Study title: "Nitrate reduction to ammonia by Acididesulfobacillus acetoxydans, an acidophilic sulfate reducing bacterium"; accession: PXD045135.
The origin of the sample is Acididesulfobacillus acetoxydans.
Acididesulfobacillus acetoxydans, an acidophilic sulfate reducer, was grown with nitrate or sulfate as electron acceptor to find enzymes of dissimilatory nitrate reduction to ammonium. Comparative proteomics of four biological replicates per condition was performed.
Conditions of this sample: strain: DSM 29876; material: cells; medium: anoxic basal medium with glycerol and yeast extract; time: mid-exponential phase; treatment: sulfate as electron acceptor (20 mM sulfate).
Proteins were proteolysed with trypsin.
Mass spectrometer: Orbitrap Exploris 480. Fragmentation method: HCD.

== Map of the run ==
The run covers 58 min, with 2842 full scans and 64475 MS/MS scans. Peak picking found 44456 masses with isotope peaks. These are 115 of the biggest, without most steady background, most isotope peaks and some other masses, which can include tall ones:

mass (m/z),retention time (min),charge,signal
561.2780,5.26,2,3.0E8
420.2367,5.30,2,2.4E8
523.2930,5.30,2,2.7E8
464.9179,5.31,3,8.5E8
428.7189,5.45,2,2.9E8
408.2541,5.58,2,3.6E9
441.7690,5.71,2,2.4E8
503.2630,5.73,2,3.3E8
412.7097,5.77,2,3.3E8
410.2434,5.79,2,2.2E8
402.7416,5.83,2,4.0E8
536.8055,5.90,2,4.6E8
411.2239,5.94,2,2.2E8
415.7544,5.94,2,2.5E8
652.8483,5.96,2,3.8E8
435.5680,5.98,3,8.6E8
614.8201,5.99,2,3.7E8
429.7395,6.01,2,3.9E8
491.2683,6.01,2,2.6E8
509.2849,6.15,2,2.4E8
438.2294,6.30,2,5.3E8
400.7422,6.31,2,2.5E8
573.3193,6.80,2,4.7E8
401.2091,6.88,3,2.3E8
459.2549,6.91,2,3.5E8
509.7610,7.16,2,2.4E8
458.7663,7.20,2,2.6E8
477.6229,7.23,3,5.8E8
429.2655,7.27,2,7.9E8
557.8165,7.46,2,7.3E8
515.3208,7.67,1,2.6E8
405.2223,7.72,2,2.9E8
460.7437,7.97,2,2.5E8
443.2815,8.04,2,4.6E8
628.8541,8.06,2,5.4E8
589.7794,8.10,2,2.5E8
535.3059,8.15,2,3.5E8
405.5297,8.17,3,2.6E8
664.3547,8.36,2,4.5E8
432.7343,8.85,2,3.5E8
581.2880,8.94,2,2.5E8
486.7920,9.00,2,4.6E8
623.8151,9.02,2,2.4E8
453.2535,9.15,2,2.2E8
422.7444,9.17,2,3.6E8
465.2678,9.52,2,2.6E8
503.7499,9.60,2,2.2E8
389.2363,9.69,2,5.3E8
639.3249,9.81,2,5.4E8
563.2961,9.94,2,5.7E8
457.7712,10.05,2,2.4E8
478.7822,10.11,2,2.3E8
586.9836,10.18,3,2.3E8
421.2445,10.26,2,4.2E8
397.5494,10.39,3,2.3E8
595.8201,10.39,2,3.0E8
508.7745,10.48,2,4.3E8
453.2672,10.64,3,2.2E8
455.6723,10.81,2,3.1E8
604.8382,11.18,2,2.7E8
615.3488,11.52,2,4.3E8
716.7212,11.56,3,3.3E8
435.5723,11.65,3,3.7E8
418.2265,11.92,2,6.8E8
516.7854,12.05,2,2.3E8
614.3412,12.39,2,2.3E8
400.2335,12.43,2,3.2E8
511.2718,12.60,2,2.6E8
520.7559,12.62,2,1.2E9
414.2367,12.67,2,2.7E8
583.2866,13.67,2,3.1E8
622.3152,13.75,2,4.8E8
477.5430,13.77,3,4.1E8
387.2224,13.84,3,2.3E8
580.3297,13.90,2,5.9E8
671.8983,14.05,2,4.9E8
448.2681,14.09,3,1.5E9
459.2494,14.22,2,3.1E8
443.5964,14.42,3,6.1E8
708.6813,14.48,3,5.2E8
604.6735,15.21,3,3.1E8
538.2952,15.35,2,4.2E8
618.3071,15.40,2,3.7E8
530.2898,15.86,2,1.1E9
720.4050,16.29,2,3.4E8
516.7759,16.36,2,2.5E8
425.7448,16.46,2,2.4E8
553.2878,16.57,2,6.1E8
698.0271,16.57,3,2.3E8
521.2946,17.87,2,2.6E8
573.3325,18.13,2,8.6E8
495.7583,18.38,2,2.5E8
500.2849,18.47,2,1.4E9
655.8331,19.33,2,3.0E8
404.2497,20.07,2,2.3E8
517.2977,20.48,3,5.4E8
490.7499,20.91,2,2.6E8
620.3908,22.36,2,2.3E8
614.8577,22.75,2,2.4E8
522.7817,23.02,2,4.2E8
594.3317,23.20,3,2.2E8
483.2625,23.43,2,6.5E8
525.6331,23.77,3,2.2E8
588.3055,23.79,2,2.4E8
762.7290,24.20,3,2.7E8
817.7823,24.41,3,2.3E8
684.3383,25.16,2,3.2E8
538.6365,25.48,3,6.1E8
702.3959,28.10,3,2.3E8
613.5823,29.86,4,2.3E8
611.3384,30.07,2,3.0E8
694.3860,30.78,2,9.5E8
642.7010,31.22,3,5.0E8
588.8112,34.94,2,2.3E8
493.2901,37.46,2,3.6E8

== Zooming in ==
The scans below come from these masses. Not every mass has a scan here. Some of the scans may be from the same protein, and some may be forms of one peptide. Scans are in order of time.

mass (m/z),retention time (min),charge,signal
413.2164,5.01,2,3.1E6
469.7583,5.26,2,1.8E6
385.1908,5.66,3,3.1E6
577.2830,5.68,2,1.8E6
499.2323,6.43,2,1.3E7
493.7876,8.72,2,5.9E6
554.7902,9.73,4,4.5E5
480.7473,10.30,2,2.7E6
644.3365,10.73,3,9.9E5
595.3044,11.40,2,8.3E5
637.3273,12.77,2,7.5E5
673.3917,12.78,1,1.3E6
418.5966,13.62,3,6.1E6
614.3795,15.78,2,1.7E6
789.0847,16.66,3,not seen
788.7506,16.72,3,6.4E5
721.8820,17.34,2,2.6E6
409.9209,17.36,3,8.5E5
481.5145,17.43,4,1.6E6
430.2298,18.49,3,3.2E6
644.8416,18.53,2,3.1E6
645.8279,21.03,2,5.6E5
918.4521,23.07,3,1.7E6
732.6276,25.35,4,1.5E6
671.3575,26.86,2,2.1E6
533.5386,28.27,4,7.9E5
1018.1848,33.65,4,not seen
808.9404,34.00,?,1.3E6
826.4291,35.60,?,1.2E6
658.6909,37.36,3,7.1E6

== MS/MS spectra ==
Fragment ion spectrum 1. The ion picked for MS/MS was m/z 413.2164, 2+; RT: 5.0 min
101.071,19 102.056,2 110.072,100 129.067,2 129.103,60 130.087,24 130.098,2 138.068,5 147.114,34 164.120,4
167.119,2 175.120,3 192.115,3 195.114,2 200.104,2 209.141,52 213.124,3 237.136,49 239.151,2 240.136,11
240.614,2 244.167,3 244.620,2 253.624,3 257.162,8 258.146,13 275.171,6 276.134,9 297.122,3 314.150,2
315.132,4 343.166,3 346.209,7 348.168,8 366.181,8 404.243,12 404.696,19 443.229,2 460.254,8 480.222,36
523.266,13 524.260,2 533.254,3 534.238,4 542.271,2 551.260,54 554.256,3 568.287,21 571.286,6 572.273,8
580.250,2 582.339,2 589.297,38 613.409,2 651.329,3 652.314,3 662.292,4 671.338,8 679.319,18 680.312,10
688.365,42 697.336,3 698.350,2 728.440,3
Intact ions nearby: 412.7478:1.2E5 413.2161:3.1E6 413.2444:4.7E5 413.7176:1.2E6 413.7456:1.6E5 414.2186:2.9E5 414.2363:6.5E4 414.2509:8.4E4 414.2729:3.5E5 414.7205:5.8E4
Proposed sequence: HVENAQK
P(correct): 99%
Peak identities:
imm(H) 110.07
y1-H2O 129.10
b5 551.26
a2 209.14
b2 237.14
y6 688.37
y5 589.30
b4 480.22
y1 147.11
y1-NH3 130.09
imm(Q) 101.07
b6 679.32
y2-NH3 258.15
a5 523.27
b5++ 276.13
y6-NH3 671.34
b3 366.18
y4 460.25
b3-H2O 348.17
y2-H2O 257.16
y5-NH3 572.27
y3 346.21
y2 275.17
y5-H2O 571.29
b5-NH3 534.24
b6-NH3 662.29
int(ENA) 315.13
int(ENA-H2O) 297.12
int(VEN) 343.17
b5-H2O 533.25
imm(E) 102.06
int(AQ) 200.10
int(NAQ) 314.15
b4++ 240.61
y4-NH3 443.23

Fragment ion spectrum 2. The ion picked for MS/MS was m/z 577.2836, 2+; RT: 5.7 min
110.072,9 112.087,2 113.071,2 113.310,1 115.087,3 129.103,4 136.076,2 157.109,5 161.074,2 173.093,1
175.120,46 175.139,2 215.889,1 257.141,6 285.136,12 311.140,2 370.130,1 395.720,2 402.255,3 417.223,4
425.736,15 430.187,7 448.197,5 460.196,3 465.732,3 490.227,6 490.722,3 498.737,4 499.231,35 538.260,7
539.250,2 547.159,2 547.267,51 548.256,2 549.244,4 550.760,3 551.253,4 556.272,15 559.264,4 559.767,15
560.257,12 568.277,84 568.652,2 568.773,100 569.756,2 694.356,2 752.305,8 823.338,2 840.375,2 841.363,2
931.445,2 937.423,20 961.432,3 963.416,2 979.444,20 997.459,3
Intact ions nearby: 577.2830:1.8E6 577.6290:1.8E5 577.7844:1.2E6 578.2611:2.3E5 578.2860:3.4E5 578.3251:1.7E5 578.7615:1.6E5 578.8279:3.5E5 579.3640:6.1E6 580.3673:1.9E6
Proposed sequence: GMDRYEARR
P(correct): 95%
Peak identities:
prec-NH3++ 568.77
prec-H2O++ 568.28
y1 175.12
b8 979.44
y6++ 425.74
b6 752.31
b8++ 490.23
y1-H2O 157.11
y6-NH3++ 417.22
y3 402.26
b8-H2O 961.43
b4 460.20
b7 823.34
a2 161.07
y5 694.36
imm(R-NH3) 112.09
imm(Y) 136.08

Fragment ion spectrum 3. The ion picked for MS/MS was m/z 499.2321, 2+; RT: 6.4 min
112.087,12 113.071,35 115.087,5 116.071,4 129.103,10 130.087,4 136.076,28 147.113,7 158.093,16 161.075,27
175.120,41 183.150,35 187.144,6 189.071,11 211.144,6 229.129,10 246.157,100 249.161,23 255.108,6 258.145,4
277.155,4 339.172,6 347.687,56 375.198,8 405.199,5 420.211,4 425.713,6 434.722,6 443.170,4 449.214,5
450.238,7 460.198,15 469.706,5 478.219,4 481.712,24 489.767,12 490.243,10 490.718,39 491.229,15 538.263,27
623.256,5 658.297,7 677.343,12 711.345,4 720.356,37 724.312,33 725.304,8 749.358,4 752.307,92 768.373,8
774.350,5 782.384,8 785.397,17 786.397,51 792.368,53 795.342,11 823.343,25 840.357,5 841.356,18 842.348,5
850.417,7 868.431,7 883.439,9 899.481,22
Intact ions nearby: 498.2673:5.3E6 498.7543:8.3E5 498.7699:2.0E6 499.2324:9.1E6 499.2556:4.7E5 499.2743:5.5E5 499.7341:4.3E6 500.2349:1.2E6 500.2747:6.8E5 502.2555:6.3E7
Compared with scan 2, the neutral mass is about 156.10 Da lighter. The peaks in common include that scan's b4, b6, b7 and y1. Moved by the same mass, divided by the ion's charge: scan 2's y3 to 246.16 (y2 here), y5 to 538.26 (y4 here), y6++ to 347.69 (y5++ here).
Proposed sequence: GMDRYEAR
P(correct): 99%
Peak identities:
y2 246.16
b6 752.31
y5++ 347.69
y6-NH3 792.37
y1 175.12
prec-NH3++ 490.72
a6 724.31
imm(Y) 136.08
a2 161.08
y4 538.26
b7 823.34
y1-NH3 158.09
b4 460.20
y5-NH3 677.34
imm(R-NH3) 112.09
b2 189.07
y2-NH3 229.13
y3 375.20
y5-NH3++ 339.17
y6++ 405.20
b5 623.26
int(RYE) 449.21
b4-NH3 443.17

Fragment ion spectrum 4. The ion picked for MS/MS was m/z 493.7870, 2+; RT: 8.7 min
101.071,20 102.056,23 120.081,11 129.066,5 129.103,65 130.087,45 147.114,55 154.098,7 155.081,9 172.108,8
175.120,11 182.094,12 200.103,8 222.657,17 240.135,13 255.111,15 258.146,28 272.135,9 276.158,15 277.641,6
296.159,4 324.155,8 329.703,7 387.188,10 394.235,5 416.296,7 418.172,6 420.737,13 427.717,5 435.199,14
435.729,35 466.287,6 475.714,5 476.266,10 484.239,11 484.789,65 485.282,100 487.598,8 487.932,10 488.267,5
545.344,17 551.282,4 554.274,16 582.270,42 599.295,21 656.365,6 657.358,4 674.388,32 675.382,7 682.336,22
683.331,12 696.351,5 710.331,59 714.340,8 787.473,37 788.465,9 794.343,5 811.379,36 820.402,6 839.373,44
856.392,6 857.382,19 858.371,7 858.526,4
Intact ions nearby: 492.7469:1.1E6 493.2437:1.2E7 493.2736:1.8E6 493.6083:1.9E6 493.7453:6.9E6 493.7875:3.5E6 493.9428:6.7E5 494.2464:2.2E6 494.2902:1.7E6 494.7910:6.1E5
Proposed sequence: QALEERLK
P(correct): 99%
Peak identities:
prec-NH3++ 485.28
prec-H2O++ 484.79
y1-H2O 129.10
y1 147.11
y1-NH3 130.09
y6 787.47
y5 674.39
imm(E) 102.06
a1 101.07
y4 545.34
b7++ 420.74
b2-H2O 182.09
a2 172.11
b2 200.10
y3 416.30
y6++ 394.24
y5-NH3 657.36
b3-NH3 296.16

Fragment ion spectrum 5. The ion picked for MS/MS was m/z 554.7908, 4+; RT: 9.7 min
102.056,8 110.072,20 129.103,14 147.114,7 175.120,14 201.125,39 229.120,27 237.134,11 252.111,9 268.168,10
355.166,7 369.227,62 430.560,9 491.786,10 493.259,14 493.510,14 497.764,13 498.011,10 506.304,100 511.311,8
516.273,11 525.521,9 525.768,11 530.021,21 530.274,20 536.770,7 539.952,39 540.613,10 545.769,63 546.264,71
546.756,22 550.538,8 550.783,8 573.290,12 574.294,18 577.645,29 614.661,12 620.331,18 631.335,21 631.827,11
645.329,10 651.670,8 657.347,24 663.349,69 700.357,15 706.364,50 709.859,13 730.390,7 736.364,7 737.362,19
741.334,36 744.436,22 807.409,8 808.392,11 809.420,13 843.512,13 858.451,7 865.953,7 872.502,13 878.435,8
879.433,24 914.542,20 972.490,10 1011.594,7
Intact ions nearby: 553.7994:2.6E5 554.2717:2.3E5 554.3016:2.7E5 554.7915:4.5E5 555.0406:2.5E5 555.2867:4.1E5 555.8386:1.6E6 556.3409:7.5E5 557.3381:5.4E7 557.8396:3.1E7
Proposed sequence: VEEQLAKEGTSREELGRER
P(correct): 99%
Peak identities:
y17+++ 663.35
y18+++ 706.36
a2 201.13
y14+++ 539.95
y15+++ 577.65
b2 229.12
y18++++ 530.02
y18++++ M+1 530.27
y16+++ 620.33
y1 175.12
y14++ 809.42
y17++++ 497.76
y12++ 709.86
y13+++ 516.27
y11++ 645.33
y17++++ M+1 498.01
y11+++ 430.56
prec-NH3++++ 550.54
imm(E) 102.06
y15++ 865.95
Likely co-fragmented peptide: HNQVFDPPR (2+, m/z 555.28): b2 252.11, y3 369.23, y6 730.39, b6 741.33, y7 858.45, y8 972.49

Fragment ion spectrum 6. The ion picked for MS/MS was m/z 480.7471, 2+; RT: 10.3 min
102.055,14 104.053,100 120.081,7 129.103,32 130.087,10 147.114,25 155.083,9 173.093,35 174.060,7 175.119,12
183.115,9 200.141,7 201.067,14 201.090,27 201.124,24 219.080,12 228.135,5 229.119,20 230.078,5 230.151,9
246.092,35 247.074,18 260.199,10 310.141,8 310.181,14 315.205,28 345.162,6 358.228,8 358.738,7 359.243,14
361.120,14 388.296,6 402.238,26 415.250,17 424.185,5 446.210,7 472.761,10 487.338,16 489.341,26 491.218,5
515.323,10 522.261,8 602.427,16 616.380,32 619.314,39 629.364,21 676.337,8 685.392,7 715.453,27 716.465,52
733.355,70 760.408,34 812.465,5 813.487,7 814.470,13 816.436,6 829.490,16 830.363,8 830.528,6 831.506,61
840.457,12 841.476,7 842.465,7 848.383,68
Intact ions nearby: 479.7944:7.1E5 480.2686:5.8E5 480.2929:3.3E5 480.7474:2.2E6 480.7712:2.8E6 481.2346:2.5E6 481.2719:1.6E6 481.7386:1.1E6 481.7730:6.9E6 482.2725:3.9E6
Proposed sequence: AEMNISPAK
P(correct): 99%
Peak identities:
imm(M) 104.05
a2 173.09
y7 760.41
y1-H2O 129.10
y3 315.21
b2 201.09
y4 402.24
y1 147.11
y2-NH3 201.12
y6 629.36
imm(E) 102.06
y1-NH3 130.09
y5 515.32
int(MNIS) 446.21
y2-H2O 200.14
Likely co-fragmented peptide: IDGGPPDYK (2+, m/z 481.24): b2 229.12, y2 310.18, y4 522.26, y5 619.31, y6 676.34, y7 733.36, y8 848.38

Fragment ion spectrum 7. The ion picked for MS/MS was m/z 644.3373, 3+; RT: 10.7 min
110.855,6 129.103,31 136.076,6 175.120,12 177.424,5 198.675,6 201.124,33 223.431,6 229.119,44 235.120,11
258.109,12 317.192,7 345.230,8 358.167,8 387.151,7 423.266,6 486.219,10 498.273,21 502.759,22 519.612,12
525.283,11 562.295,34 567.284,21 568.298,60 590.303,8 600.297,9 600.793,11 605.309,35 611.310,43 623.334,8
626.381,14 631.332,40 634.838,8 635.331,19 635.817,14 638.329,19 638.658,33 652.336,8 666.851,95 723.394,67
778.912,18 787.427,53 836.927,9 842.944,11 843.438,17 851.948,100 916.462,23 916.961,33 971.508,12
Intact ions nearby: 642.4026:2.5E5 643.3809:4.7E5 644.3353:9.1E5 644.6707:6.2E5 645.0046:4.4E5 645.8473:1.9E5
Against scan 5, this peptide measures about 285.14 Da lighter. The peaks in common include that scan's b2 and y1. Shifted by that mass, divided by the ion's charge: scan 5's y11++ to 502.76 (y9++ here), y12++ to 567.28 (y10++ here), y14++ to 666.85 (y12++ here), y15++ to 723.39 (y13++ here), y16+++ to 525.28 (y14+++ here).
Proposed sequence: VEEQLAKEGTSREELGR
P(correct): 99%
Peak identities:
y15++ 851.95
y12++ 666.85
y13++ 723.39
y15+++ 568.30
y14++ 787.43
b2 229.12
y16+++ 611.31
y11++ 631.33
y16++ M+1 916.96
prec-NH3+++ 638.66
a2 201.12
y16++ 916.46
y9++ 502.76
y10++ 567.28
prec-H2O+++ 638.33
y14-NH3++ 778.91
y15-NH3++ 843.44
y1 175.12
int(EQ) 258.11
y14+++ 525.28
y15-H2O++ 842.94
b4 486.22
b6-H2O 652.34
b3 358.17
y3 345.23
int(EEQ) 387.15

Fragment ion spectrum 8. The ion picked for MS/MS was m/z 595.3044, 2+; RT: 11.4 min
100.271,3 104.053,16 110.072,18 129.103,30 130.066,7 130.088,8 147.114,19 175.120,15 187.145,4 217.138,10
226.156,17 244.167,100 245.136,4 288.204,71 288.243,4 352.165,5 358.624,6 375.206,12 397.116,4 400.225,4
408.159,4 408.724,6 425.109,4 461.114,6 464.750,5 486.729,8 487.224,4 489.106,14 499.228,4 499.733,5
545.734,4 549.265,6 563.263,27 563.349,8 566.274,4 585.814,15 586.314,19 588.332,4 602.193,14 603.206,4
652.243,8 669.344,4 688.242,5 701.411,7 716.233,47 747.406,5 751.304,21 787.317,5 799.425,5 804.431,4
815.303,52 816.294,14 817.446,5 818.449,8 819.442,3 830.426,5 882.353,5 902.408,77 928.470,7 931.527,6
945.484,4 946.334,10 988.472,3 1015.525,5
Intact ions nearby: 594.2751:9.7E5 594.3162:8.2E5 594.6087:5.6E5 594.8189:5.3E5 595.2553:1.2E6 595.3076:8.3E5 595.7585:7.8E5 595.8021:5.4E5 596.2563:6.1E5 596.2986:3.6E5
Proposed sequence: MLEAGREDLR
P(correct): 90%
Peak identities:
b8 902.41
y2 288.20
imm(M) 104.05
y1 175.12
a2 217.14
y8-NH3 928.47
y7++ 408.72
y7-NH3 799.43
b9-NH3++ 499.73
b2 245.14
y8 945.48

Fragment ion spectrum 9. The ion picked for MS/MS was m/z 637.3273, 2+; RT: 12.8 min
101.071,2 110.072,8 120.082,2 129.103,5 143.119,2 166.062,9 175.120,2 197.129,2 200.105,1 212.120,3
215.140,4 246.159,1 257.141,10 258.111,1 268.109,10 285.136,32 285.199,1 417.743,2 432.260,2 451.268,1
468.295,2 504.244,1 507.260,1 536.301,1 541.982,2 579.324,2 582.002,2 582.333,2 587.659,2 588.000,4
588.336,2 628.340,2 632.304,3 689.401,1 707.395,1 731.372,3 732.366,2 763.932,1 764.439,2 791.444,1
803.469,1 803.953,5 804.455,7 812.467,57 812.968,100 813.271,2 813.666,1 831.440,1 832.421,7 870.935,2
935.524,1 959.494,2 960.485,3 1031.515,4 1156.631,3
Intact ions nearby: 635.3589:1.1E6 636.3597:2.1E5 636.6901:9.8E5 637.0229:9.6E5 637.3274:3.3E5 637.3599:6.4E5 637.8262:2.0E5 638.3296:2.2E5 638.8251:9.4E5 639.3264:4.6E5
Proposed sequence: EIAQTVQEEAR
P(correct): 90%
Peak identities:
y7 832.42
y9 1031.52
a2 215.14
y5 632.30
y6 731.37
y8 960.49
y1 175.12
imm(Q) 101.07
y4 504.24
y2 246.16
y9-H2O++ 507.26

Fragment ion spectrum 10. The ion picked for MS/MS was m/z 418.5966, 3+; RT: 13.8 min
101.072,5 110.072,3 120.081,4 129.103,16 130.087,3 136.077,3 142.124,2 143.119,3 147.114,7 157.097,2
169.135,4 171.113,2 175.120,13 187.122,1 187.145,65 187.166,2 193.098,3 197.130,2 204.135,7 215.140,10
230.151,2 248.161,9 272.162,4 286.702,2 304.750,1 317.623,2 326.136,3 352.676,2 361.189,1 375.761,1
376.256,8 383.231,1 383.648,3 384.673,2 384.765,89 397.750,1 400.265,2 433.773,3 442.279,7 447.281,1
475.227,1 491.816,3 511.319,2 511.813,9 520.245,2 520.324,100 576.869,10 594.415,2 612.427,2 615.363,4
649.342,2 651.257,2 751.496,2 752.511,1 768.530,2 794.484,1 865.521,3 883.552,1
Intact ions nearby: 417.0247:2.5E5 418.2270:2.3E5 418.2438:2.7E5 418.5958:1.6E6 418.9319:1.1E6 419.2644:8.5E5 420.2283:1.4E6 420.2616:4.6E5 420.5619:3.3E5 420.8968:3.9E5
Proposed sequence: TLGVDPVKLRR
P(correct): 99%
Peak identities:
y9++ 520.32
y6++ 384.77
a2 187.15
int(GV-CO) 129.10
y1 175.12
y10++ 576.87
b2 215.14
y9-NH3++ 511.81
y6-NH3++ 376.26
y7++ 442.28
b3 272.16
y8++ 491.82
int(LG-CO) 143.12
y9-H2O++ 511.32
y6-NH3 751.50
int(PVKLR) 594.42
b2-H2O 197.13
int(GV) 157.10
y6 768.53
int(LG) 171.11
y4++ 286.70
y7 883.55

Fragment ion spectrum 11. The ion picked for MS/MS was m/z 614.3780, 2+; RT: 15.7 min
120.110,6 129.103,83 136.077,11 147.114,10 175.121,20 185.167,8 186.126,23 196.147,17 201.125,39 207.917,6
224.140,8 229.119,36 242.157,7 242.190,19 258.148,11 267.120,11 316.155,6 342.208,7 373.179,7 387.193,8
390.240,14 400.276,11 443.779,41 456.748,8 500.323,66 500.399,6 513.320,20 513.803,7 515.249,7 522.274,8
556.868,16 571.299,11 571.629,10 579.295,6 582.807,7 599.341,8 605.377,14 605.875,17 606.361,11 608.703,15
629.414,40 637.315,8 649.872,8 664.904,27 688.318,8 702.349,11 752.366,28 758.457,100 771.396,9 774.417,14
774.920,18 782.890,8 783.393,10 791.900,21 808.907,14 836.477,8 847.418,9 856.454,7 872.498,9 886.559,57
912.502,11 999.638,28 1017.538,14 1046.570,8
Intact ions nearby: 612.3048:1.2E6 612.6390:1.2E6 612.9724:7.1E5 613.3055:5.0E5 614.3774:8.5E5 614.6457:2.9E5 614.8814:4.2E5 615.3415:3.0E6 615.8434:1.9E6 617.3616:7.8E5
Proposed sequence: DILKEKVNLR
P(correct): 99%
Peak identities:
y6 758.46
y8++ 500.32
y7 886.56
y7++ 443.78
y5 629.41
a2 201.13
b2 229.12
y8 999.64
y1 175.12
int(LK) 242.19
prec-NH3++ 605.88
y9++ 556.87
prec-H2O++ 605.38
int(KE) 258.15
b5 599.34
b3 342.21

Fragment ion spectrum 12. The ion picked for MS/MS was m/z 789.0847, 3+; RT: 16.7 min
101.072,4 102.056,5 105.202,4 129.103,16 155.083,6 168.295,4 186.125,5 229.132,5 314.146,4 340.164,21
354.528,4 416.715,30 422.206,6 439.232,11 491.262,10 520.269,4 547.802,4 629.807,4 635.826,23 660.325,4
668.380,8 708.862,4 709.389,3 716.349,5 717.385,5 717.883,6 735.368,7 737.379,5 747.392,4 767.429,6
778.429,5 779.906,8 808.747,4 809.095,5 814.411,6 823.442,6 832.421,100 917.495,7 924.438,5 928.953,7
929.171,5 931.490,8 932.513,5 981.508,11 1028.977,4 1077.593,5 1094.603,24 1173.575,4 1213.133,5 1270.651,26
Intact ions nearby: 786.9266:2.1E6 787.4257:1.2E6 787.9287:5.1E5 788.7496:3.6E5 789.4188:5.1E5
Proposed sequence: SAGKGPGLQANLPGGQVPGGTAASSGK at M+1
P(correct): 90%
Peak identities:
y10 832.42
y10++ 416.72
y15 1270.65
b12 1094.60
y15++ 635.83
int(PGGQ) 340.16
y1-H2O 129.10
int(PGGQV) 439.23
b11 981.51
b11++ 491.26
b8 668.38
y11 931.49
y9 735.37
int(GP) 155.08
y10-H2O 814.41
b16++ M+1 717.88
y2-H2O 186.13
b9-H2O 778.43
b16++ 717.39
imm(Q) 101.07
b12++ 547.80
y14 1173.58
b16-NH3++ 708.86
y8-H2O 660.33
int(QAN) 314.15
y6 520.27

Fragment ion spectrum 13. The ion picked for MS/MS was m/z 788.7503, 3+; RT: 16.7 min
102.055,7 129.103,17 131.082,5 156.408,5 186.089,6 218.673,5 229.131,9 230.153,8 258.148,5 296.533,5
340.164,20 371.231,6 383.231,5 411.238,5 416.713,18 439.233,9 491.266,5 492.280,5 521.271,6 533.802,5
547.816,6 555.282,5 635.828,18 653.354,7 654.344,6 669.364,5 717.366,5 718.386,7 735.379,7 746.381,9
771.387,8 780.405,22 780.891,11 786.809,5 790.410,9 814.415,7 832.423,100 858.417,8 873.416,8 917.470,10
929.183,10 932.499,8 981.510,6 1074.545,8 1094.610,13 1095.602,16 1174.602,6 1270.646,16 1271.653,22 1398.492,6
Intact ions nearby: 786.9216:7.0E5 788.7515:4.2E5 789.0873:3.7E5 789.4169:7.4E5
Proposed sequence: SAGKGPGLQANLPGGQVPGGTAASSGK
P(correct): 60%
Close rivals: something unlisted 40%
Peak identities:
y10 832.42
y15 M+1 1271.65
int(PGGQ) 340.16
y10++ 416.71
y15++ 635.83
y1-H2O 129.10
y15 1270.65
b12 1094.61
int(PGGQV) 439.23
y10-H2O 814.42
y9 735.38
b15++ 653.35
b11 981.51
b13-NH3 1174.60
y12-H2O++ 521.27
int(AN) 186.09
b16++ 717.37
b11++ 491.27
b7 555.28
a2 131.08

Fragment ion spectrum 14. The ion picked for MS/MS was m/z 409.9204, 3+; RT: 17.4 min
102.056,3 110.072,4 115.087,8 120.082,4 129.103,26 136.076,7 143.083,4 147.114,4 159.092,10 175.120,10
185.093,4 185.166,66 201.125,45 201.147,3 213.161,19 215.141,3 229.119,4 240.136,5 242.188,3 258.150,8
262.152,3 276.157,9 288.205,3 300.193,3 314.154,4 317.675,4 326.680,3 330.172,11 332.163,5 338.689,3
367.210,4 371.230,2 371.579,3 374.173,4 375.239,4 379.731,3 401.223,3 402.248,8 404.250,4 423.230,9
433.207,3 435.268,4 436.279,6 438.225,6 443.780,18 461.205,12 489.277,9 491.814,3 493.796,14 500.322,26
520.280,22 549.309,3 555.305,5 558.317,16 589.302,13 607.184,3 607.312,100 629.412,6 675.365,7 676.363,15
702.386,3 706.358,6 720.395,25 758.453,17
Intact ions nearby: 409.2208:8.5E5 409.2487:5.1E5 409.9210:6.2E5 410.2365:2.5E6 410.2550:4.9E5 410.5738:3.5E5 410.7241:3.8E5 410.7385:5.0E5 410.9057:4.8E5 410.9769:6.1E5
The same neutral mass as scan 11, in a different charge state, but 2 min later. Shared peaks include scan 11's b2, y1, y5, y6, y7++ and y8++.
Proposed sequence: DILKEKVNLR
P(correct): 99%
Peak identities:
a2 201.13
y8++ 500.32
y7++ 443.78
y6 758.45
y1 175.12
y3 402.25
y5 629.41
y7-NH3++ 435.27
b2 229.12
y6++ 379.73
imm(E) 102.06
y9+++ 371.58
y2 288.21
int(LKE) 371.23
Likely co-fragmented peptide: VISPFEK (2+, m/z 410.24): y1 147.11, b2 213.16, y2 276.16, b3 300.19, y4 520.28, y5 607.31, y6 720.40

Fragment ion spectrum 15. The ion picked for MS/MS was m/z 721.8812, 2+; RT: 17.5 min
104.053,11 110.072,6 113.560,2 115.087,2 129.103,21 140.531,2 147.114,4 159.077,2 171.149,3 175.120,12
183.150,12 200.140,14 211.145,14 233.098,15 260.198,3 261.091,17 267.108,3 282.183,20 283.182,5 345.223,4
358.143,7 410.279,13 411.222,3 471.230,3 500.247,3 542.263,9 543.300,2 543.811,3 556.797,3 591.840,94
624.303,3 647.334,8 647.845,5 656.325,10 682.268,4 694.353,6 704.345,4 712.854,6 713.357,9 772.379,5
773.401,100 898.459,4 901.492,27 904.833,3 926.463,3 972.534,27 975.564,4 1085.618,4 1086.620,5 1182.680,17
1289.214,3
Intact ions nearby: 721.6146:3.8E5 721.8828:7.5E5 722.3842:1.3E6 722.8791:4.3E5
Proposed sequence: MEPLAKPAMEAVR
P(correct): 99%
Peak identities:
y7 773.40
y11++ 591.84
y9 972.53
y8 901.49
int(PLA) 282.18
b2 261.09
y11 1182.68
a2 233.10
int(AK) 200.14
int(PL) 211.15
int(PLAK) 410.28
y1 175.12
int(PL-CO) 183.15
imm(M) 104.05
b5 542.26
b3 358.14
y12-NH3++ 647.85
y10 M+1 1086.62
y10 1085.62
y3 345.22
b4 471.23
b8-NH3++ 411.22

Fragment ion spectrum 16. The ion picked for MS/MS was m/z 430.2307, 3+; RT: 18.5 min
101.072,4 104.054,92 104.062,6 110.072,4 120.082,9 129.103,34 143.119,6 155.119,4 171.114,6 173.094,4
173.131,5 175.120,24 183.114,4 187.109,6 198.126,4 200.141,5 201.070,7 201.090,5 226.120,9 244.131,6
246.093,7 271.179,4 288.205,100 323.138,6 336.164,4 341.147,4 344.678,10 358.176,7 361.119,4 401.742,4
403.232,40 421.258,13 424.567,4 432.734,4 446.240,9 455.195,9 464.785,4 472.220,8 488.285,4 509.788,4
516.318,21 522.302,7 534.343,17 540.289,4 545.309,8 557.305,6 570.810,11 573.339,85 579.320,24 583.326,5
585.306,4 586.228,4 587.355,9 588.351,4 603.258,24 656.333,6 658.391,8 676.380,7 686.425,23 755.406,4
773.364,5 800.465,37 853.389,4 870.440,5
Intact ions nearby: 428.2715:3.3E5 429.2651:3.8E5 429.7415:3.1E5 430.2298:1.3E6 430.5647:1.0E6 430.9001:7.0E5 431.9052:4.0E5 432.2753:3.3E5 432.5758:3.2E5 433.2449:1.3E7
Proposed sequence: MNDKNIGLDLR
P(correct): 99%
Peak identities:
y2 288.21
imm(M) 104.05
y5 573.34
y3 403.23
y7 800.47
b5 603.26
y1 175.12
y10++ 579.32
y6 686.43
y4 516.32
y10-NH3++ 570.81
int(NDKN) 472.22
int(NDK) 358.18
b2 246.09
y9++ 522.30
int(DK) 244.13
int(IG-CO) 143.12
int(IG) 171.11
b7 773.36
y2-NH3 271.18
y8++ 464.79
b3 361.12
b5-NH3 586.23

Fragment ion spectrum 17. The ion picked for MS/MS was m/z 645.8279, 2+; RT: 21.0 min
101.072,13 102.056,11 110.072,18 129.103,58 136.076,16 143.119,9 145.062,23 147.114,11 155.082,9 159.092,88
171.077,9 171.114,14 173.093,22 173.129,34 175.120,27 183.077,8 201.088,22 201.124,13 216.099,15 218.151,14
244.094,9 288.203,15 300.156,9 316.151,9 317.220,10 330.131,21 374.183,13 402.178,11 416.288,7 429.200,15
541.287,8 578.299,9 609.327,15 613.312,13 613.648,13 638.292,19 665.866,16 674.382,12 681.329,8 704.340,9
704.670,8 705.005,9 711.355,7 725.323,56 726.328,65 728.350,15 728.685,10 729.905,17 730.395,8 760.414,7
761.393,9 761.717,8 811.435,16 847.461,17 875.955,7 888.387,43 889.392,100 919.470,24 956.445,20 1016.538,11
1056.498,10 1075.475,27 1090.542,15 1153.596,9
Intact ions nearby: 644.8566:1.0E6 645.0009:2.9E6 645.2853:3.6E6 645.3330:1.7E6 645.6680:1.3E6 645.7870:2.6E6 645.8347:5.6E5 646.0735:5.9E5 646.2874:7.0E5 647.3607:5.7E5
Proposed sequence: SLDQSLDQSLGK
P(correct): 90%
Peak identities:
y1-H2O 129.10
a2 173.13
b9-H2O 956.45
y8 847.46
y10 1090.54
b2 201.12
imm(Q) 101.07
y1 147.11
y3 317.22
b3 316.15
Likely co-fragmented peptide: SGAWYSYNGER (2+, m/z 645.28): b2 145.06, y1 175.12, b3 216.10, b4 402.18, y5 638.29, y6 725.32, y7 888.39

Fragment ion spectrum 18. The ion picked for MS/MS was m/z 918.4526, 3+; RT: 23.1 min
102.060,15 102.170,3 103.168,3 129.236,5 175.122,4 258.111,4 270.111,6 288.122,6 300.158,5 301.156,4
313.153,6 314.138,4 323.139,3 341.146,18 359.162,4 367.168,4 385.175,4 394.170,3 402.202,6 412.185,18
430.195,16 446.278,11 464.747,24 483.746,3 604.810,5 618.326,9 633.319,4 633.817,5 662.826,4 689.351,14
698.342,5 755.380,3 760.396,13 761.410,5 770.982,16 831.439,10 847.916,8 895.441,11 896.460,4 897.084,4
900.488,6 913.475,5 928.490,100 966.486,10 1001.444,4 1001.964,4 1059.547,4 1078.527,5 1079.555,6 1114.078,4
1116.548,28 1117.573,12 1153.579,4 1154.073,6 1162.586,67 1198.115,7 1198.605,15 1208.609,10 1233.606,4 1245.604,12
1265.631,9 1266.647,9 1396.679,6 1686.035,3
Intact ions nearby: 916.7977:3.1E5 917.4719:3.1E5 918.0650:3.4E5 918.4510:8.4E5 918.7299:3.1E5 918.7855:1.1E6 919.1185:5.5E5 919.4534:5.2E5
Proposed sequence: EGTAAPAGGRAQAGEALEGMPAAAGDSLAR
P(correct): 99%
Peak identities:
y10 928.49
y25++ 1162.59
y12 1116.55
y10++ 464.75
b5-H2O 412.19
b4-H2O 341.15
b5 430.20
y7 689.35
y8 760.40
y13 1245.60
y4 446.28
y9 831.44
y6 618.33
b19++ 847.92
y26++ 1198.12
b3-H2O 270.11
y25-NH3++ 1154.07
b3 288.12
a5 402.20
b16++ 698.34
y23++ 1078.53
int(LEG) 300.16
int(AGE) 258.11
y6-NH3++ 301.16
b15++ 662.83
y1 175.12
y27++ 1233.61
y24++ 1114.08
y11 1059.55
b4 359.16
y25-H2O++ 1153.58

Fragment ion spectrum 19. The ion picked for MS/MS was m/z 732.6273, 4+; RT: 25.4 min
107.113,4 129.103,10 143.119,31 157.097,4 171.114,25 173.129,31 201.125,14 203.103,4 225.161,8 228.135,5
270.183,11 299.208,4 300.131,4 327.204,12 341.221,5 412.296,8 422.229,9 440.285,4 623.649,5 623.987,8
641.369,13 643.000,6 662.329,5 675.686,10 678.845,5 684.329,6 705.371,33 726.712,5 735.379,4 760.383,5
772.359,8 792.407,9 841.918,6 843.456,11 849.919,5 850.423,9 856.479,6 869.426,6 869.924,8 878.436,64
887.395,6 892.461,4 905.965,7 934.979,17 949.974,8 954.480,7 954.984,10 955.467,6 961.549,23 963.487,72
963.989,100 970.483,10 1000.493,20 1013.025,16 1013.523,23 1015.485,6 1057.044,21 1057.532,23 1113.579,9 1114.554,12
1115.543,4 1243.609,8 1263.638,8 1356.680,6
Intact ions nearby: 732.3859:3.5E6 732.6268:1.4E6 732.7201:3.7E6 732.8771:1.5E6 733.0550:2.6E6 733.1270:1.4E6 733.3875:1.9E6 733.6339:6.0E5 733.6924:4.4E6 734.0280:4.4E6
Proposed sequence: TVTTGGGGAILTDDENLADRAQHLTTTAK
P(correct): 60%
Close rivals: something unlisted 40%
Peak identities:
a2 173.13
y19++ 1057.04
y18++ 1000.49
b2 201.13
b20-H2O++ 970.48
y1-H2O 129.10
y20++ 1113.58
y17++ 949.97
b9-H2O 684.33
y16++ 892.46
Likely co-fragmented peptide: GLVGLGDNLLEVKDHGEQSSK (3+, m/z 732.38): b2 171.11, b3 270.18, b4 327.20, y8 887.40, y9 1015.49, y10 1114.55, y11 1243.61, y12 1356.68

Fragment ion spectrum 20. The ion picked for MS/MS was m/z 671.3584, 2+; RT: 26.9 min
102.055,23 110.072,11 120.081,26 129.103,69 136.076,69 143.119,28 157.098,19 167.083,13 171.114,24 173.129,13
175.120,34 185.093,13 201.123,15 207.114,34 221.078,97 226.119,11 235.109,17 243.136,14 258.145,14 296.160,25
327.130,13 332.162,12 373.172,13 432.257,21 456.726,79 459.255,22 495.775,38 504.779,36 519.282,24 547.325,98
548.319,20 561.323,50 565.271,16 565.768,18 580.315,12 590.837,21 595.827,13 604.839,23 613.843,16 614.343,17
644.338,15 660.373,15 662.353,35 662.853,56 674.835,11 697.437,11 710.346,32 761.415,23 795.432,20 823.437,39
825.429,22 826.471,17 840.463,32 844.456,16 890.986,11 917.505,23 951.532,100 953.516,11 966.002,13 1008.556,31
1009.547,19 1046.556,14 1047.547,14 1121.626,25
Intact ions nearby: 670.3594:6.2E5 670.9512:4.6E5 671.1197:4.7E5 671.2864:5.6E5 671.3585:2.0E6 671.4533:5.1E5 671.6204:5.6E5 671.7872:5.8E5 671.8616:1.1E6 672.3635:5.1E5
Proposed sequence: (pyro)-QALEERLKGLSD
P(correct): 98%
Peak identities:
b8 951.53
y2 221.08
prec-NH3++ 662.85
b10++ 561.32
b7 823.44
b9-H2O++ 495.78
b9++ 504.78
prec-H2O++ 662.35
b6 710.35
b9 1008.56
int(GL-CO) 143.12
b10 1121.63
b3 296.16
y5 519.28
int(GL) 171.11
imm(E) 102.06
b11++ 604.84
y8 917.51
y8++ 459.26
y6-H2O 614.34
int(LS) 201.12
int(GLS) 258.15
int(LE) 243.14
y9 1046.56
y4-H2O 373.17
b11-H2O++ 595.83
int(LS-CO) 173.13
y10++ 580.32

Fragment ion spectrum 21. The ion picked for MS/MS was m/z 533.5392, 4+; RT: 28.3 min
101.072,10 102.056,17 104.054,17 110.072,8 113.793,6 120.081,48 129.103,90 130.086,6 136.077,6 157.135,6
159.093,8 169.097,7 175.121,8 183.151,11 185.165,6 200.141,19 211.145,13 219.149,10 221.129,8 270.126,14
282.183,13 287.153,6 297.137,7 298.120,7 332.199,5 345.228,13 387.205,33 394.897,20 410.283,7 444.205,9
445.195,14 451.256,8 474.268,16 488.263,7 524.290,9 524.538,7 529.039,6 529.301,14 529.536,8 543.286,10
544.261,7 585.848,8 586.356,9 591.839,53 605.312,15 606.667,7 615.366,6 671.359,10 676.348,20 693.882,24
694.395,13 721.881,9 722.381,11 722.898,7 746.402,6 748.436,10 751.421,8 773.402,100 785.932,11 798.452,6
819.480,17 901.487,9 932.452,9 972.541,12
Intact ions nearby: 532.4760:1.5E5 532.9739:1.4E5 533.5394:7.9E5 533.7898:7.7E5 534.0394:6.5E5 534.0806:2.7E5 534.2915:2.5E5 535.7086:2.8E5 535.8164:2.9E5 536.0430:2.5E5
Against scan 15, this peptide measures about 688.38 Da heavier. Shared peaks include scan 15's y1, y3, y7, y8, y9 and y11++.
Proposed sequence: QWFVKMEPLAKPAMEAVR
P(correct): 99%
Peak identities:
y7 773.40
y11++ 591.84
imm(F) 120.08
y7++ 387.21
y11+++ 394.90
y6 676.35
int(AK) 200.14
imm(E) 102.06
imm(M) 104.05
y4 474.27
y5 605.31
b3-NH3 445.20
y3 345.23
int(PLA) 282.18
int(PL) 211.15
y9 972.54
int(PL-CO) 183.15
y13++ M+1 722.38
y14++ 785.93
b5-H2O 671.36
a1 101.07
b3-H2O 444.21
y13++ 721.88
b7-NH3 932.45
y14+++ 524.29
y8 901.49
y8++ 451.26
y1 175.12
imm(W) 159.09
b2-H2O 297.14
b4-NH3 544.26
int(PA) 169.10
b2-NH3 298.12
a2 287.15
prec-H2O++++ 529.04

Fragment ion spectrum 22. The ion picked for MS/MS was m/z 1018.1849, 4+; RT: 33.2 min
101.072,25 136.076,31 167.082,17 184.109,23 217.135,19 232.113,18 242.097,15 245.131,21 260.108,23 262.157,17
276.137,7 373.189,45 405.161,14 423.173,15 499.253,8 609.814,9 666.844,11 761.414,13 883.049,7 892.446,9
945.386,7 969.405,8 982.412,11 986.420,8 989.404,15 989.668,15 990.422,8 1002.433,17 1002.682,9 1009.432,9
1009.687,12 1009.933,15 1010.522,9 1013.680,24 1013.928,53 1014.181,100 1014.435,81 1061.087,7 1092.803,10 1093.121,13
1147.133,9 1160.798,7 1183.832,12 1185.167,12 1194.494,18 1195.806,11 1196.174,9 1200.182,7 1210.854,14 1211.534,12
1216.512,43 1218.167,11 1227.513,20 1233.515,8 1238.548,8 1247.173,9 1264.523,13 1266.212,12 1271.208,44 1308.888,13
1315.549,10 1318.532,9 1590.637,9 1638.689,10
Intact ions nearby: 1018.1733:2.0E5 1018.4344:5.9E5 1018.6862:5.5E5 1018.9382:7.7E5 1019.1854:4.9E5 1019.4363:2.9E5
Proposed sequence: no peptide assigned

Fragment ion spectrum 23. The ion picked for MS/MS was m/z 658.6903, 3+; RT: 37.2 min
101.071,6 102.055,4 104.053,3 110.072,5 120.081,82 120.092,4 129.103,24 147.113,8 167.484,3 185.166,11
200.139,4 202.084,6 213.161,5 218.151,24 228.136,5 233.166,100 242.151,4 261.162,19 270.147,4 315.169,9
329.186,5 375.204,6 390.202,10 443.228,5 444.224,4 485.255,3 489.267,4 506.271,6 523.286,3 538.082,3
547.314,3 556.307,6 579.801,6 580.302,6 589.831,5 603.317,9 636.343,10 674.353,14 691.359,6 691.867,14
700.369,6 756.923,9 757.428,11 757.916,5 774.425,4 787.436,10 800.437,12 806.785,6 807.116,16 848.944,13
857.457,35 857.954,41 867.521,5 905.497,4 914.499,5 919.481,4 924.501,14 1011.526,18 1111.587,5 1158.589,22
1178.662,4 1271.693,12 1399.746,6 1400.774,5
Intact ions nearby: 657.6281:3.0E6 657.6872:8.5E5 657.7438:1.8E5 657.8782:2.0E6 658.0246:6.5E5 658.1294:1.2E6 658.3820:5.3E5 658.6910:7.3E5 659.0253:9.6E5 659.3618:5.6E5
Proposed sequence: FINSLQLFSHLANVGDAK
P(correct): 99%
Peak identities:
a2 233.17
imm(F) 120.08
y16++ M+1 857.95
y16++ 857.46
y2 218.15
y1-H2O 129.10
y11 1158.59
b2 261.16
y10 1011.53
y9 924.50
y7 674.35
y13-NH3++ 691.87
y16-NH3++ 848.94
y12 1271.69
y15++ 800.44
y14++ M+1 757.43
y4 390.20
y12++ 636.34
y8 787.44
y6 603.32
y14++ 756.92
y3-H2O 315.17
y1 147.11
int(NS) 202.08
y13-H2O++ 691.36
y10++ 506.27
y11++ M+1 580.30
y13++ 700.37
y13 1399.75
y11++ 579.80
imm(Q) 101.07
b3 375.20
int(SLQ) 329.19
int(NSLQ) 443.23
b17++ 914.50
imm(H) 110.07
int(IN) 228.14
b4-H2O 444.22
y17-NH3++ 905.50
y5 489.27
int(LQ) 242.15
y2-H2O 200.14
int(LFSH) 485.26

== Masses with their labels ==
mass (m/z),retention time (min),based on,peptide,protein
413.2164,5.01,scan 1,HVENAQK,O-succinylhomoserine sulfhydrylase (A0A8S0VW37)
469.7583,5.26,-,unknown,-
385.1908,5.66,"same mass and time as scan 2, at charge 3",GMDRYEARR,valS
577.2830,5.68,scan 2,GMDRYEARR,valS
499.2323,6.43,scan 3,GMDRYEAR,valS
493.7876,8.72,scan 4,QALEERLK,valS
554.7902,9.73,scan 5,VEEQLAKEGTSREELGRER,valS
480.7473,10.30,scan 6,AEMNISPAK,valS
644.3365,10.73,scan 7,VEEQLAKEGTSREELGR,valS
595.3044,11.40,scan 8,MLEAGREDLR,valS
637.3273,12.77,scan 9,EIAQTVQEEAR,valS
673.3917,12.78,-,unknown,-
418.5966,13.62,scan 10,TLGVDPVKLRR,DegT/DnrJ/EryC1/StrS aminotransferase family (A0A8S0W5I8)
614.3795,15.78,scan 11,DILKEKVNLR,purH
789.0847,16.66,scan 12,SAGKGPGLQANLPGGQVPGGTAASSGK at M+1,Anti-sigma factor N-terminus (A0A8S0XAD8)
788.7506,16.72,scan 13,SAGKGPGLQANLPGGQVPGGTAASSGK (uncertain),"Anti-sigma factor N-terminus (A0A8S0XAD8), if the peptide is right"
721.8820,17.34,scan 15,MEPLAKPAMEAVR,valS
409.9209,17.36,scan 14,DILKEKVNLR,purH
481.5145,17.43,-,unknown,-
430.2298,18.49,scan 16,MNDKNIGLDLR,DegT/DnrJ/EryC1/StrS aminotransferase family (A0A8S0W5I8)
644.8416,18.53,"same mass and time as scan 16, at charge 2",MNDKNIGLDLR,DegT/DnrJ/EryC1/StrS aminotransferase family (A0A8S0W5I8)
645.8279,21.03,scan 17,SLDQSLDQSLGK,Anti-sigma factor N-terminus (A0A8S0XAD8)
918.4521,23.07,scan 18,EGTAAPAGGRAQAGEALEGMPAAAGDSLAR,valS
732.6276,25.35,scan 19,TVTTGGGGAILTDDENLADRAQHLTTTAK (uncertain),"DegT/DnrJ/EryC1/StrS aminotransferase family (A0A8S0W5I8), if the peptide is right"
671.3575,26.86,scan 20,(pyro)-QALEERLKGLSD,valS
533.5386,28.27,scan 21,QWFVKMEPLAKPAMEAVR,valS
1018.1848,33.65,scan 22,unknown,-
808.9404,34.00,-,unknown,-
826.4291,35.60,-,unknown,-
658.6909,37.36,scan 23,FINSLQLFSHLANVGDAK,O-succinylhomoserine sulfhydrylase (A0A8S0VW37)

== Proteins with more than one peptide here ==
- Scans 1 and 23: 2 peptides of O-succinylhomoserine sulfhydrylase (DEACI_1036, A0A8S0VW37). These scans cover residues 298-304 and 358-375 of its 429 residues.
- Scans 2, 3, 4, 5, 6, 7, 8, 9, 15, 18, 20 and 21: 12 peptides of Valine--tRNA ligase (valS, A0A8S0XA20). These scans cover residues 102-120, 321-329, 368-385, 667-696, 775-783, 799-808, 859-869 and 903-914 of its 914 residues.
- Scans 10 and 16: 2 peptides of DegT/DnrJ/EryC1/StrS aminotransferase family (DEACI_2050, A0A8S0W5I8). These scans cover residues 8-18 and 137-147 of its 406 residues. Scan 19 may belong here too.
- Scans 12 and 17: 2 peptides of Anti-sigma factor N-terminus (DEACI_0343, A0A8S0XAD8). These scans cover residues 301-327 and 462-473 of its 561 residues. Scan 13 may belong here too.